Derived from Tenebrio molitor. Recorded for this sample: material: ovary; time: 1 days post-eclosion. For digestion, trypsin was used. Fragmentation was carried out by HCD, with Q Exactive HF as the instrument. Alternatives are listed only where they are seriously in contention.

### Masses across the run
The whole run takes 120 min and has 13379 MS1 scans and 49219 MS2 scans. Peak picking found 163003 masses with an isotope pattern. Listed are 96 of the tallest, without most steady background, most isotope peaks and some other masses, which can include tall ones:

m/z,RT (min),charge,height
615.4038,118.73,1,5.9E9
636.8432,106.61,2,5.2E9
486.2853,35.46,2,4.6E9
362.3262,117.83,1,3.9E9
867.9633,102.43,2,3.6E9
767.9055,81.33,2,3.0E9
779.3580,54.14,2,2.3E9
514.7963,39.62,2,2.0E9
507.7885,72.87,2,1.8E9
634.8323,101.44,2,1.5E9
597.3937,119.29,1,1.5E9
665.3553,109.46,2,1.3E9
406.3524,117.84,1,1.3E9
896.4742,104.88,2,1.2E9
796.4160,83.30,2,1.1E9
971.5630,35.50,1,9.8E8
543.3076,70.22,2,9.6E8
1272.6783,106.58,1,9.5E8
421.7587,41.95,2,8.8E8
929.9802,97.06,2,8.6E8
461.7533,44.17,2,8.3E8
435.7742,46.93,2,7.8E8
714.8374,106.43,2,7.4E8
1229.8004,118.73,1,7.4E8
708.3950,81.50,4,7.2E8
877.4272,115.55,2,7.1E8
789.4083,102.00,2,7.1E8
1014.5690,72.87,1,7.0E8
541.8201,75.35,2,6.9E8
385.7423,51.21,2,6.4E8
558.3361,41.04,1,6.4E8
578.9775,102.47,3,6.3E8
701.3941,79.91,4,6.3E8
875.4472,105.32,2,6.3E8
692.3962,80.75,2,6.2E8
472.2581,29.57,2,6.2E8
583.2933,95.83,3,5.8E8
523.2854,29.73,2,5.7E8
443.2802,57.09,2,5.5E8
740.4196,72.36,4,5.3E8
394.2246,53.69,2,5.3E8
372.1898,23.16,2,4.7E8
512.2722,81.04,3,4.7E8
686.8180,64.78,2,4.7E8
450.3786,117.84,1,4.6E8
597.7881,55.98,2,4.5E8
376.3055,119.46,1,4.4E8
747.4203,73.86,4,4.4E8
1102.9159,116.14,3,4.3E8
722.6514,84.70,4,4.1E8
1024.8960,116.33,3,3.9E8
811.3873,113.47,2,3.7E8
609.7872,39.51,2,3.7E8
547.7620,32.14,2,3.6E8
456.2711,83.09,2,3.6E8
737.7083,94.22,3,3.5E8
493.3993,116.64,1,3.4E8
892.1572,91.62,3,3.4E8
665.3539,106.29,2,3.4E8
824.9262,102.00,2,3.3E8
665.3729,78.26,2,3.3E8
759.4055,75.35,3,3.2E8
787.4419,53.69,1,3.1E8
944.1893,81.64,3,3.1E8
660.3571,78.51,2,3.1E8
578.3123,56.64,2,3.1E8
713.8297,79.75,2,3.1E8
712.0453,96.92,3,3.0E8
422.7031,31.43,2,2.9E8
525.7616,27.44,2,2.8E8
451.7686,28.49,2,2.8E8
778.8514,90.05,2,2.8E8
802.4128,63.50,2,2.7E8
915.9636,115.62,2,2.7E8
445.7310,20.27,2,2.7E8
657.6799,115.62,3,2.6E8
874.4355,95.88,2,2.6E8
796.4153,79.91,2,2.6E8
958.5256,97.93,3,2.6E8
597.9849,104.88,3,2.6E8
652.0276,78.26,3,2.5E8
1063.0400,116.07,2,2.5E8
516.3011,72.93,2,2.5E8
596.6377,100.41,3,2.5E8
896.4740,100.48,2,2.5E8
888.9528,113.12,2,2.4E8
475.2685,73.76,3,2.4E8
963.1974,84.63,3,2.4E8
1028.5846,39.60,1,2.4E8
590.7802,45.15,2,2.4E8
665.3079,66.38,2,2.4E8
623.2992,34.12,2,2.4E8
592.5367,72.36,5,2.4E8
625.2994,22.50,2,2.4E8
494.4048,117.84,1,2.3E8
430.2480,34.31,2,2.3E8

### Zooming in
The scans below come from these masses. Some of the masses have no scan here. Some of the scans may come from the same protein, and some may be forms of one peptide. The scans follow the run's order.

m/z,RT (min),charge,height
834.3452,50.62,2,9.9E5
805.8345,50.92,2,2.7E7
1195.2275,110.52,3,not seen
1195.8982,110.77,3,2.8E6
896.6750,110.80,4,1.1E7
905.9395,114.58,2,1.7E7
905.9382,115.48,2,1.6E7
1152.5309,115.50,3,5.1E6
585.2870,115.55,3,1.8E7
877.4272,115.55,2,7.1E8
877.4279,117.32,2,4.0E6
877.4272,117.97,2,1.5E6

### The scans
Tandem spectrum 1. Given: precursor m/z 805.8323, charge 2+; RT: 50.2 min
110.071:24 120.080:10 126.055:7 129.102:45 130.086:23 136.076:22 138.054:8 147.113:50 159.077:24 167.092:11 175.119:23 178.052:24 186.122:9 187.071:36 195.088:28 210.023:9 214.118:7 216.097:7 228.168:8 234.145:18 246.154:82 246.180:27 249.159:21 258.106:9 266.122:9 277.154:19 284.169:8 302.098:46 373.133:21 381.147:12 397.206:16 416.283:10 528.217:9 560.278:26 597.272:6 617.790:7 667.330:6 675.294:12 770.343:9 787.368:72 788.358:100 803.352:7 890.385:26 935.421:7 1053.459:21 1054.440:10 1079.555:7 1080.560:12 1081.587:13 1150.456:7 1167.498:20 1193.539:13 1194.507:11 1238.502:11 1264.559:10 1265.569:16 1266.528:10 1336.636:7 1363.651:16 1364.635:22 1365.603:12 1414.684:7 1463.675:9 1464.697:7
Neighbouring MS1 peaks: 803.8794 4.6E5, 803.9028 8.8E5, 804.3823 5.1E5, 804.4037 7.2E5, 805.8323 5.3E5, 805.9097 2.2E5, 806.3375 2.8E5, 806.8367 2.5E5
Likeliest peptide: DADAANYSQDYYSK [very high, 99%]
Peak identities: 147.113 [y1+] | 302.098 [b3+] | 129.102 [y1-H2O+] | 187.071 [b2+] | 890.385 [y7+] | 560.278 [y4+] | 159.077 [a2+] | 130.086 [y1-NH3+] | 136.076 [imm. Y] | 373.133 [b4+] | 1053.459 [y8+] | 1167.498 [y9+] | 234.145 [y2+] | 397.206 [y3+] | 675.294 [y5+] | 258.106 [internal-ADA] | 803.352 [y6+] | 1150.456 [y9-NH3+]

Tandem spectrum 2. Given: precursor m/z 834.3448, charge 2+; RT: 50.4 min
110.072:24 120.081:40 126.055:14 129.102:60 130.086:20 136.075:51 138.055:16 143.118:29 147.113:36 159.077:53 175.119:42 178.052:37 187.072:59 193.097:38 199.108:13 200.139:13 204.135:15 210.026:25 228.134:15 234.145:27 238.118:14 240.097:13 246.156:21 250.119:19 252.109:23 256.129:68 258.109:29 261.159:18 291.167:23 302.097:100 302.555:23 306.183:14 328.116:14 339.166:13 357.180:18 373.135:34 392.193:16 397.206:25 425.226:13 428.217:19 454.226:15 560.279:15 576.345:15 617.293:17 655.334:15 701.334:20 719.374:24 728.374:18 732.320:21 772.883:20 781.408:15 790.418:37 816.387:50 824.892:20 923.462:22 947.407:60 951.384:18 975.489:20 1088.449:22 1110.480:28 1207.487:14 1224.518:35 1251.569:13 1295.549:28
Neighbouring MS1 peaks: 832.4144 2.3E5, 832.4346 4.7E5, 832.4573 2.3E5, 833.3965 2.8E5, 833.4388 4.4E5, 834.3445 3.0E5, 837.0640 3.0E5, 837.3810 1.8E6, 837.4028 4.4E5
Relative to scan 1, this peptide measures about 57.02 Da heavier. The peaks in common include that scan's b2+, b3+, b4+, y1+, y2+, y3+ and y4+. Shifted by that mass: that scan's y5+ to 732.320, y7+ to 947.407, y8+ to 1110.480, y9+ to 1224.518.
Likeliest peptide: DADAANYSQD(cam)YYSK [moderate, 65%]
Peak identities: 302.097 [b3+] | 947.407 [y7+] | 129.102 [y1-H2O+] | 187.072 [b2+] | 159.077 [a2+] | 136.075 [imm. Y] | 147.113 [y1+] | 1224.518 [y9+] | 373.135 [b4+] | 258.109 [internal-ADA] | 1295.549 [y10+] | 1110.480 [y8+] | 234.145 [y2+] | 397.206 [y3+] | 732.320 [y5+] | 130.086 [y1-NH3+] | 560.279 [y4+] | 1207.487 [y9-NH3+]

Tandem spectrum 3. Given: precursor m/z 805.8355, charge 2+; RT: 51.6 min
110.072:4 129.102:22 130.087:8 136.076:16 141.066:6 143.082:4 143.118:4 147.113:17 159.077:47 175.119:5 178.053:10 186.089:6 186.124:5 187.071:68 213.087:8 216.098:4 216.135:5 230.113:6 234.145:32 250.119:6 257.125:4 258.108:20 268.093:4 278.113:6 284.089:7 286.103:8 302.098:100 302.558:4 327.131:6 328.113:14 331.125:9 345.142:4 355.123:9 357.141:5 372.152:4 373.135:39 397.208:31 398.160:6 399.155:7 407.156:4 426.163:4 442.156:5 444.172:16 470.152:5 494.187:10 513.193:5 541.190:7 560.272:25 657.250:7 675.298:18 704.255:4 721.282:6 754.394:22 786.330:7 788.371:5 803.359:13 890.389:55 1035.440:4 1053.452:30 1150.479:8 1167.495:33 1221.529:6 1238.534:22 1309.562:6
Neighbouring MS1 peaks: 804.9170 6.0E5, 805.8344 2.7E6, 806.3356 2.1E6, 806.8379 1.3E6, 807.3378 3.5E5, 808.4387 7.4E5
Same precursor as scan 1. The peaks in common include scan 1's y2+, y3+, y4+, y5+, y6+, y7+, y8+ and y9+.
Likeliest peptide: DADAANYSQDYYSK [very high, 99%]
Peak identities: 302.098 [b3+] | 187.071 [b2+] | 890.389 [y7+] | 159.077 [a2+] | 373.135 [b4+] | 1167.495 [y9+] | 234.145 [y2+] | 397.208 [y3+] | 1053.452 [y8+] | 560.272 [y4+] | 129.102 [y1-H2O+] | 1238.534 [y10+] | 258.108 [internal-ADA] | 675.298 [y5+] | 147.113 [y1+] | 136.076 [imm. Y] | 444.172 [b5+] | 803.359 [y6+] | 494.187 [internal-YSQD] | 355.123 [b4-H2O+] | 331.125 [internal-SQD] | 130.087 [y1-NH3+] | 1150.479 [y9-NH3+] | 541.190 [b6-NH3+] | 786.330 [y6-NH3+] | 284.089 [b3-H2O+] | 278.113 [internal-NY] | 721.282 [b7+] | 1309.562 [y11+] | 250.119 [internal-NY-CO] | 186.089 [internal-AN] | 216.135 [y2-H2O+] | 704.255 [b7-NH3+] | 257.125 [internal-AAN] | 216.098 [internal-SQ] | 407.156 [internal-QDY] | 372.152 [internal-DAAN] | 345.142 [a4+] | 143.082 [internal-AA] | 426.163 [b5-H2O+] | 1035.440 [y8-H2O+]

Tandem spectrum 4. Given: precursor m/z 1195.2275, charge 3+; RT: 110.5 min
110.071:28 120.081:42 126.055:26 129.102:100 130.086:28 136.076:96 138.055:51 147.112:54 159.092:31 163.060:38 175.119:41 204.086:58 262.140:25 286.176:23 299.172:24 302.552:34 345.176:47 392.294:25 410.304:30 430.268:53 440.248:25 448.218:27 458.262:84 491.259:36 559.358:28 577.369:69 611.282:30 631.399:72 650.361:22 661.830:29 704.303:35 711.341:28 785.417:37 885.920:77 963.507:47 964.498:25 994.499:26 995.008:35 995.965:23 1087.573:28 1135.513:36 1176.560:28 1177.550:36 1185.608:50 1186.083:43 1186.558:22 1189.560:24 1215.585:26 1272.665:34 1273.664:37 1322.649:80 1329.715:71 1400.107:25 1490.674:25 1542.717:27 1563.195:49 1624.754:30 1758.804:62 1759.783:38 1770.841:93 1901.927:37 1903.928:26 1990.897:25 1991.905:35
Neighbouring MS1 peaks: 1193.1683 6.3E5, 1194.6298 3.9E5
Likeliest peptide: KTDIPMVGTGSQYVDGYPMGYPFDRPVYWDK via the M+1 peak [high, 90%]
Peak identities: 129.102 [y1-H2O+] | 136.076 [imm. Y] | 1770.841 [y14+] | 458.262 [b4+] | 1322.649 [y10+] | 885.920 [y14++] | 147.112 [y1+] | 430.268 [a4+] | 1563.195 [y27++] | 963.507 [y7+] | 345.176 [b3+] | 120.081 [imm. F] | 785.417 [b7+] | 1991.905 [y16+ M+1] | 159.092 [imm. W] | 611.282 [y4+] | 661.830 [y10++] | 130.086 [y1-NH3+] | 1542.717 [y12+] | 448.218 [y3+] | 1215.585 [b12+] | 1990.897 [y16+] | 262.140 [y2+] | 440.248 [b4-H2O+] | 995.965 [y16++]

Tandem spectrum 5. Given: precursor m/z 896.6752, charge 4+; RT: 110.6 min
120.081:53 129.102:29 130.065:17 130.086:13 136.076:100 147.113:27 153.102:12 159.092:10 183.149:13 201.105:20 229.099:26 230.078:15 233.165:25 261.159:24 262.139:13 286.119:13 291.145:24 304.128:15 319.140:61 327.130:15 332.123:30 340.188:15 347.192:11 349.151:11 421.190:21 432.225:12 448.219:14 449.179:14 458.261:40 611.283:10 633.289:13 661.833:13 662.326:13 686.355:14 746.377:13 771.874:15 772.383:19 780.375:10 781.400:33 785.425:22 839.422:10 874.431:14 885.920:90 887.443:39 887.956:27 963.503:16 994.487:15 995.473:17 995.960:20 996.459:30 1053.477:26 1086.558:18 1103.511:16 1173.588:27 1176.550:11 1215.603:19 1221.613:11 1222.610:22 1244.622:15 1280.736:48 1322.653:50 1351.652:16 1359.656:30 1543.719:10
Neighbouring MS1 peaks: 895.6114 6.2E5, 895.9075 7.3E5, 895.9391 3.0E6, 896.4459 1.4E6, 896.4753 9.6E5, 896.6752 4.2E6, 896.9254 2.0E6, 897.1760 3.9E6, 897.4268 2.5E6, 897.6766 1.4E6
Likeliest peptide: KTDIPMVGTGSQYVDGYPMGYPFDRPVYWDK via the M+1 peak [high, 90%]
Peak identities: 136.076 [imm. Y] | 885.920 [y14++] | 120.081 [imm. F] | 1322.653 [y10+] | 458.261 [b4+] | 996.459 [y16++ M+1] | 129.102 [y1-H2O+] | 147.113 [y1+] | 1053.477 [y17++] | 785.425 [b7+] | 995.960 [y16++] | 1215.603 [b12+] | 963.503 [y7+] | 771.874 [y12++] | 448.219 [y3+] | 686.355 [b6+] | 130.086 [y1-NH3+] | 262.139 [y2+] | 661.833 [y10++] | 611.283 [y4+] | 159.092 [imm. W]

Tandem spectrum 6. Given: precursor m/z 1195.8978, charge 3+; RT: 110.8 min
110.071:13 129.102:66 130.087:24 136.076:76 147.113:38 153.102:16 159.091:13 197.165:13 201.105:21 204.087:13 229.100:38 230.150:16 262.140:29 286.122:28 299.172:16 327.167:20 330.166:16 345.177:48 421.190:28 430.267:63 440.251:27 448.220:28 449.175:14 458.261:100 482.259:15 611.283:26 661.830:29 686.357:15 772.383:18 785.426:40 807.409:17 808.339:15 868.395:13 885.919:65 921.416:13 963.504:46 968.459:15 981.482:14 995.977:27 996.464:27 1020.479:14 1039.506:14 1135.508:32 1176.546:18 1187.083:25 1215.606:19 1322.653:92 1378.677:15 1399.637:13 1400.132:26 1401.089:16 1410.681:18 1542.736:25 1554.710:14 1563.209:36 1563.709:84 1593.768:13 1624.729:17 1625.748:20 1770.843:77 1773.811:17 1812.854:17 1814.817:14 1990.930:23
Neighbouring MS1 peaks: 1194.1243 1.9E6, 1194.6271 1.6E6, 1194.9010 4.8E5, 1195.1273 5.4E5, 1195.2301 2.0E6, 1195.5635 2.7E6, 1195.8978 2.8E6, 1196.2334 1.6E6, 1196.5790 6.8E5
Likeliest peptide: KTDIPMVGTGSQYVDGYPMGYPFDRPVYWDK via the M+3 peak [very high, 99%]
Peak identities: 458.261 [b4+] | 1322.653 [y10+] | 1563.709 [y27++ M+1] | 1770.843 [y14+] | 136.076 [imm. Y] | 129.102 [y1-H2O+] | 885.919 [y14++] | 430.267 [a4+] | 345.177 [b3+] | 963.504 [y7+] | 785.426 [b7+] | 229.100 [internal-PM] | 147.113 [y1+] | 1563.209 [y27++] | 262.140 [y2+] | 661.830 [y10++] | 286.122 [internal-PMG] | 448.220 [y3+] | 440.251 [b4-H2O+] | 611.283 [y4+] | 1400.132 [y24++ M+1] | 1542.736 [y12+] | 130.087 [y1-NH3+] | 1990.930 [y16+] | 201.105 [internal-PM-CO] | 327.167 [b3-H2O+] | 1215.606 [b12+] | 807.409 [y6+] | 1812.854 [b17+] | 230.150 [b2+] | 330.166 [internal-TDI] | 482.259 [y7++] | 686.357 [b6+] | 1378.677 [b13+] | 1554.710 [y27-NH3++] | 159.091 [imm. W] | 1399.637 [y24++]

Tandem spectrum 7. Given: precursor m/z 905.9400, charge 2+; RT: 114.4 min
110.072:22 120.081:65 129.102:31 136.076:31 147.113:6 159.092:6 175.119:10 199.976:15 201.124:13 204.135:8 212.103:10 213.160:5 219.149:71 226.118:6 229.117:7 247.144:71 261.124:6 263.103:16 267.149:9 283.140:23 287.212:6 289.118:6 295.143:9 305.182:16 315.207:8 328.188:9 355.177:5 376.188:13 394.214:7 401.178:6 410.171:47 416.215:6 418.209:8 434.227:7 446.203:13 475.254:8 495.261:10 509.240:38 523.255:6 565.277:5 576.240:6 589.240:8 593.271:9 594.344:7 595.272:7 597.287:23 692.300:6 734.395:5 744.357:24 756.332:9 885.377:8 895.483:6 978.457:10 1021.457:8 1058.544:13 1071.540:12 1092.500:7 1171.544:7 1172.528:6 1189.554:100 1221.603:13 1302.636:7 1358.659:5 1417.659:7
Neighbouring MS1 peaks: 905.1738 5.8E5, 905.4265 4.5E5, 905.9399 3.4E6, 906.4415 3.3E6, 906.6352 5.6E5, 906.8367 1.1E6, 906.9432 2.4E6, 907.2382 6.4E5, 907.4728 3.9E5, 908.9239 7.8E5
Likeliest peptide: VFFDIPNAYFYE(cam)TK [very low, 25%]
Peak identities: 1189.554 [y9+] | 247.144 [b2+] | 219.149 [a2+] | 120.081 [imm. F] | 410.171 [internal-FFD] | 509.240 [b4+] | 136.076 [imm. Y] | 129.102 [y1-H2O+] | 744.357 [y5+] | 283.140 [internal-PNA] | 597.287 [y4+] | 263.103 [internal-FD] | 201.124 [internal-DI-CO] | 446.203 [internal-PNAY] | 376.188 [internal-FDI] | 212.103 [internal-PN] | 978.457 [y7+] | 593.271 [internal-PNAYF] | 267.149 [internal-FF-CO] | 295.143 [internal-FF] | 756.332 [internal-PNAYFY] | 1171.544 [y9-H2O+] | 394.214 [b3+] | 434.227 [y3+] | 1302.636 [y10+] | 1417.659 [y11+] | 1092.500 [y8+] | 229.117 [internal-DI] | 523.255 [internal-FFDI] | 1172.528 [y9-NH3+] | 147.113 [y1+] | 416.215 [y3-H2O+]

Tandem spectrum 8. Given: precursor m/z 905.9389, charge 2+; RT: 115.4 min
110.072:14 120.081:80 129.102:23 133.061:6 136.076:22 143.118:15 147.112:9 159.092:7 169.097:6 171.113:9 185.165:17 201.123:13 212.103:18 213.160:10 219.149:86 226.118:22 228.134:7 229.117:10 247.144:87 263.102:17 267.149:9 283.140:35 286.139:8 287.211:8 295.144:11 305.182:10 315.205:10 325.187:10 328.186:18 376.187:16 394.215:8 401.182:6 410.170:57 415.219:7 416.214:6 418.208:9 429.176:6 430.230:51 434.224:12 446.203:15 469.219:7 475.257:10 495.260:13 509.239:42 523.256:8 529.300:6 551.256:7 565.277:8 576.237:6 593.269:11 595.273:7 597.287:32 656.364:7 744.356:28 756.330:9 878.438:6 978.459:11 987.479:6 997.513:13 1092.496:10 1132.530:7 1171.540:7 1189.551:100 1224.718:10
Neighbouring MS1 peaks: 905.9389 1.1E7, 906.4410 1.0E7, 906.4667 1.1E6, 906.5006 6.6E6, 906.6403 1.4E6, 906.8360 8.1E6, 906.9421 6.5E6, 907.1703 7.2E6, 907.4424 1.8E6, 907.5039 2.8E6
Likeliest peptide: VFFDIPNAYFYE(cam)TK [low, 50%]
Peak identities: 1189.551 [y9+] | 247.144 [b2+] | 219.149 [a2+] | 120.081 [imm. F] | 410.170 [internal-FFD] | 509.239 [b4+] | 283.140 [internal-PNA] | 597.287 [y4+] | 744.356 [y5+] | 129.102 [y1-H2O+] | 136.076 [imm. Y] | 212.103 [internal-PN] | 263.102 [internal-FD] | 376.187 [internal-FDI] | 446.203 [internal-PNAY] | 201.123 [internal-DI-CO] | 434.224 [y3+] | 593.269 [internal-PNAYF] | 978.459 [y7+] | 295.144 [internal-FF] | 229.117 [internal-DI] | 325.187 [internal-IPN] | 1092.496 [y8+] | 756.330 [internal-PNAYFY] | 267.149 [internal-FF-CO] | 147.112 [y1+] | 394.215 [b3+] | 523.256 [internal-FFDI] | 1171.540 [y9-H2O+] | 416.214 [y3-H2O+]

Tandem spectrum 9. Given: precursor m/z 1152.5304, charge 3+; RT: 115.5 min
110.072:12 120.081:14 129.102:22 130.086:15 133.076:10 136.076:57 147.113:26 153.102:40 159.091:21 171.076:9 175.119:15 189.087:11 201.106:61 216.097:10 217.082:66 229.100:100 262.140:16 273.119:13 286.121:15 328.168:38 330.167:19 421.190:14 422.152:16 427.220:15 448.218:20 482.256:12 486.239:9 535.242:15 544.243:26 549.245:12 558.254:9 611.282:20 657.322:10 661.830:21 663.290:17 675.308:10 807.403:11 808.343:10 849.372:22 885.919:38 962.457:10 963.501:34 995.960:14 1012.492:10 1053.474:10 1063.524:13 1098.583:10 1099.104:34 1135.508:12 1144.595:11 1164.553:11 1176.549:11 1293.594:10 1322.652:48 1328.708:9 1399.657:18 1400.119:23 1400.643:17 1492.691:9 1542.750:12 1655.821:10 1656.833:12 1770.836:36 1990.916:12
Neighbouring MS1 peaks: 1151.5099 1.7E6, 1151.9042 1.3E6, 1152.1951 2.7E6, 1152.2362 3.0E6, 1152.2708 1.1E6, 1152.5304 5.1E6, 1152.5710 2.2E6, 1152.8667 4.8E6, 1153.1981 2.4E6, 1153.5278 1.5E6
Likeliest peptide: TDIPMVGTGSQYVDGYPMGYPFDRPVYWDK via the M+1 peak [high, 85%]; else TDIPMVGTGSQ(deam)YVDGYPMGYPFDRPVYWDK [very low, 15%]
Either deamidation, or the instrument picked a heavier isotope.
Peak identities (first sequence): 229.100 [internal-PM] | 217.082 [b2+] | 201.106 [internal-PM-CO] | 136.076 [imm. Y] | 1322.652 [y10+] | 328.168 [internal-PMV] | 885.919 [y14++] | 1770.836 [y14+] | 963.501 [y7+] | 147.113 [y1+] | 129.102 [y1-H2O+] | 661.830 [y10++] | 159.091 [imm. W] | 611.282 [y4+] | 448.218 [y3+] | 330.167 [b3+] | 262.140 [y2+] | 286.121 [internal-PMG] | 130.086 [y1-NH3+] | 427.220 [b4+] | 120.081 [imm. F] | 995.960 [y16++] | 273.119 [internal-GSQ] | 1990.916 [y16+] | 482.256 [y7++] | 1542.750 [y12+] | 807.403 [y6+] | 189.087 [a2+] | 216.097 [y3-NH3++] | 1053.474 [y17++] | 657.322 [b6+] | 558.254 [b5+] | 486.239 [internal-PMVGT]

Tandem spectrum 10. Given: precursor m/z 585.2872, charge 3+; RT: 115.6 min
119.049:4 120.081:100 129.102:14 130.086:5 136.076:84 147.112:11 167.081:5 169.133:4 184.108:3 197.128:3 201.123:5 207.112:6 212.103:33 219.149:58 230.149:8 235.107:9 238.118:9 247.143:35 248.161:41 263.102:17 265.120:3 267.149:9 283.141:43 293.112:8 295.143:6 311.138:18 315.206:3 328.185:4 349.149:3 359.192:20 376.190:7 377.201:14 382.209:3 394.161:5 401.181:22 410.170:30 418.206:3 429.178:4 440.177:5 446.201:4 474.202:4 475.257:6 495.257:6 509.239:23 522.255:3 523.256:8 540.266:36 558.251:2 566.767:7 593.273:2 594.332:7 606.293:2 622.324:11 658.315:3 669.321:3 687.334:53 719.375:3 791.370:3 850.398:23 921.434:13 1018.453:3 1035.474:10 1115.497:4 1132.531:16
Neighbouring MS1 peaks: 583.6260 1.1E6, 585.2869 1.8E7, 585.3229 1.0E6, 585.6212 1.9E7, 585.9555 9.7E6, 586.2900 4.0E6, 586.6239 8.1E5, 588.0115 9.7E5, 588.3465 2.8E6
Likeliest peptide: VFFDIPNAYFYETK [very high, 99%]
Peak identities: 120.081 [imm. F] | 136.076 [imm. Y] | 219.149 [a2+] | 687.334 [y5+] | 283.141 [internal-PNA] | 248.161 [y2+] | 540.266 [y4+] | 247.143 [b2+] | 212.103 [internal-PN] | 410.170 [internal-FFD] | 509.239 [b4+] | 850.398 [y6+] | 359.192 [y3-H2O+] | 311.138 [internal-YF] | 263.102 [internal-FD] | 1132.531 [y9+] | 129.102 [y1-H2O+] | 377.201 [y3+] | 921.434 [y7+] | 622.324 [b5+] | 147.112 [y1+] | 1035.474 [y8+] | 235.107 [internal-AY] | 267.149 [internal-FF-CO] | 523.256 [internal-FFDI] | 293.112 [internal-YE] | 230.149 [y2-H2O+] | 566.767 [y9++] | 594.332 [a5+] | 295.143 [internal-FF] | 207.112 [internal-AY-CO] | 130.086 [y1-NH3+] | 394.161 [internal-YET] | 1115.497 [y9-NH3+] | 446.201 [internal-PNAY] | 474.202 [internal-YFY] | 669.321 [y5-H2O+] | 184.108 [internal-PN-CO] | 1018.453 [y8-NH3+] | 522.255 [y4-H2O+] | 265.120 [internal-YE-CO] | 349.149 [internal-NAY] | 719.375 [b6+] | 593.273 [internal-PNAYF] | 558.251 [y9-NH3++]

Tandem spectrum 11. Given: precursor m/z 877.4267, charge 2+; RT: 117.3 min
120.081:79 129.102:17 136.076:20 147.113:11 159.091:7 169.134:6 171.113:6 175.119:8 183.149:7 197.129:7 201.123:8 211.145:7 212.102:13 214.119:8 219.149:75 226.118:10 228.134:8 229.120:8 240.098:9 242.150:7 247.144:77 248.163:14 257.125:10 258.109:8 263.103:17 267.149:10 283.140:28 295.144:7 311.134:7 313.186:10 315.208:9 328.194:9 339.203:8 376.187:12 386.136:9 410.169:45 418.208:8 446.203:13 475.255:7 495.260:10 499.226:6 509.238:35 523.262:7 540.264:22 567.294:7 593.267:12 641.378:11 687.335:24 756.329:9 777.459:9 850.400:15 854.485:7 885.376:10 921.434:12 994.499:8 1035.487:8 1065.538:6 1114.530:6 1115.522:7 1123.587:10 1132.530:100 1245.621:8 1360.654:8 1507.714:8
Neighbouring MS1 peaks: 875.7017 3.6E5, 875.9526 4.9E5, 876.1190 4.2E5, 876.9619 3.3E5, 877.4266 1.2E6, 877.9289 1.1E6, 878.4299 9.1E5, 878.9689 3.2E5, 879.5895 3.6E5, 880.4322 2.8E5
Same neutral mass as scan 10, in a different charge state, but 2 min later. The peaks in common include that scan's y1+, y2+, y4+, y5+, y6+, y7+, y8+ and y9+.
Likeliest peptide: VFFDIPNAYFYETK [very high, 99%]
Peak identities: 1132.530 [y9+] | 120.081 [imm. F] | 247.144 [b2+] | 219.149 [a2+] | 410.169 [internal-FFD] | 509.238 [b4+] | 283.140 [internal-PNA] | 687.335 [y5+] | 540.264 [y4+] | 136.076 [imm. Y] | 129.102 [y1-H2O+] | 263.103 [internal-FD] | 850.400 [y6+] | 248.163 [y2+] | 212.102 [internal-PN] | 446.203 [internal-PNAY] | 376.187 [internal-FDI] | 921.434 [y7+] | 147.113 [y1+] | 267.149 [internal-FF-CO] | 1035.487 [y8+] | 1245.621 [y10+] | 201.123 [internal-DI-CO] | 1360.654 [y11+] | 229.120 [internal-DI] | 1507.714 [y12+] | 183.149 [internal-IP-CO] | 211.145 [internal-IP] | 295.144 [internal-FF] | 1114.530 [y9-H2O+]
Likely interfering peptide: GGVVVNIASILGLQELAGC(cam)PIYVGTK, charge 3, m/z 876.82; its peaks: 214.119 [b3+] | 313.186 [b4+] | 994.499 [y9+] | 1065.538 [y10+]

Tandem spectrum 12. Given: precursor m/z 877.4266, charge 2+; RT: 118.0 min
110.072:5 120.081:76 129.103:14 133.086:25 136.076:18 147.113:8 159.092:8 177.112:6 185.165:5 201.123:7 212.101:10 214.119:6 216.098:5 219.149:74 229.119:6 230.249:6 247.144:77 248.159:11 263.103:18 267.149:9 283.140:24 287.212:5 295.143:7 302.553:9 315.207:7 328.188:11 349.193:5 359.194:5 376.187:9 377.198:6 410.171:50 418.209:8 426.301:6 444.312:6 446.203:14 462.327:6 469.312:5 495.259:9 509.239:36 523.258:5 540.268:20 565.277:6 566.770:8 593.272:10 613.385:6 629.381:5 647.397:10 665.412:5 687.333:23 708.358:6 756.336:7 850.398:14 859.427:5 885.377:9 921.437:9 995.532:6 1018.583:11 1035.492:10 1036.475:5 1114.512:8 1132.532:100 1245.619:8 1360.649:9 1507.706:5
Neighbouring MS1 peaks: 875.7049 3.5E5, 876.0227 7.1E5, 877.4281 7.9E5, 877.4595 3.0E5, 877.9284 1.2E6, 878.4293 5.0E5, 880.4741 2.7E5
The same precursor as scan 11. The peaks in common include scan 11's y5+, y6+, y7+, y8+, y9+, y10+, y11+ and y12+.
Likeliest peptide: VFFDIPNAYFYETK [very high, 99%]
Peak identities: 1132.532 [y9+] | 247.144 [b2+] | 120.081 [imm. F] | 219.149 [a2+] | 410.171 [internal-FFD] | 509.239 [b4+] | 283.140 [internal-PNA] | 687.333 [y5+] | 540.268 [y4+] | 263.103 [internal-FD] | 136.076 [imm. Y] | 850.398 [y6+] | 446.203 [internal-PNAY] | 129.103 [y1-H2O+] | 248.159 [y2+] | 212.101 [internal-PN] | 593.272 [internal-PNAYF] | 1035.492 [y8+] | 376.187 [internal-FDI] | 921.437 [y7+] | 267.149 [internal-FF-CO] | 1360.649 [y11+] | 566.770 [y9++] | 147.113 [y1+] | 1245.619 [y10+] | 1114.512 [y9-H2O+] | 201.123 [internal-DI-CO] | 756.336 [internal-PNAYFY] | 295.143 [internal-FF] | 229.119 [internal-DI] | 1507.706 [y12+] | 523.258 [internal-FFDI] | 359.194 [y3-H2O+]

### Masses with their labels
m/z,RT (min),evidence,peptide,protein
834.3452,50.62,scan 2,DADAANYSQD(cam)YYSK (uncertain),"Uncharacterized protein (A0A8J6H608), if the peptide is right"
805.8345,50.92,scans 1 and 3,DADAANYSQDYYSK,Uncharacterized protein (A0A8J6H608)
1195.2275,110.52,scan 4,KTDIPMVGTGSQYVDGYPMGYPFDRPVYWDK via the M+1 peak,Uncharacterized protein (A0A8J6H608)
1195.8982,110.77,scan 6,KTDIPMVGTGSQYVDGYPMGYPFDRPVYWDK via the M+3 peak,Uncharacterized protein (A0A8J6H608)
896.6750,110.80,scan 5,KTDIPMVGTGSQYVDGYPMGYPFDRPVYWDK via the M+1 peak,Uncharacterized protein (A0A8J6H608)
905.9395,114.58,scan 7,VFFDIPNAYFYE(cam)TK (only a guess),"Uncharacterized protein (A0A8J6H608), if the peptide is right"
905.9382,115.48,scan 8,VFFDIPNAYFYE(cam)TK (only a guess),"Uncharacterized protein (A0A8J6H608), if the peptide is right"
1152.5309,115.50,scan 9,TDIPMVGTGSQYVDGYPMGYPFDRPVYWDK via the M+1 peak,Uncharacterized protein (A0A8J6H608)
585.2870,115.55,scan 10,VFFDIPNAYFYETK,Uncharacterized protein (A0A8J6H608)
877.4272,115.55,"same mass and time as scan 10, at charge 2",VFFDIPNAYFYETK,Uncharacterized protein (A0A8J6H608)
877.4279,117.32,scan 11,VFFDIPNAYFYETK,Uncharacterized protein (A0A8J6H608)
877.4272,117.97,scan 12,VFFDIPNAYFYETK,Uncharacterized protein (A0A8J6H608)

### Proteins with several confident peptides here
- Scans 1, 3, 4, 5, 6, 9, 10, 11 and 12: 4 peptides of Uncharacterized protein (GEV33_014427, A0A8J6H608). These scans cover residues 637-681 and 686-699 of its 915 residues. Scans 2, 7 and 8 may belong here too.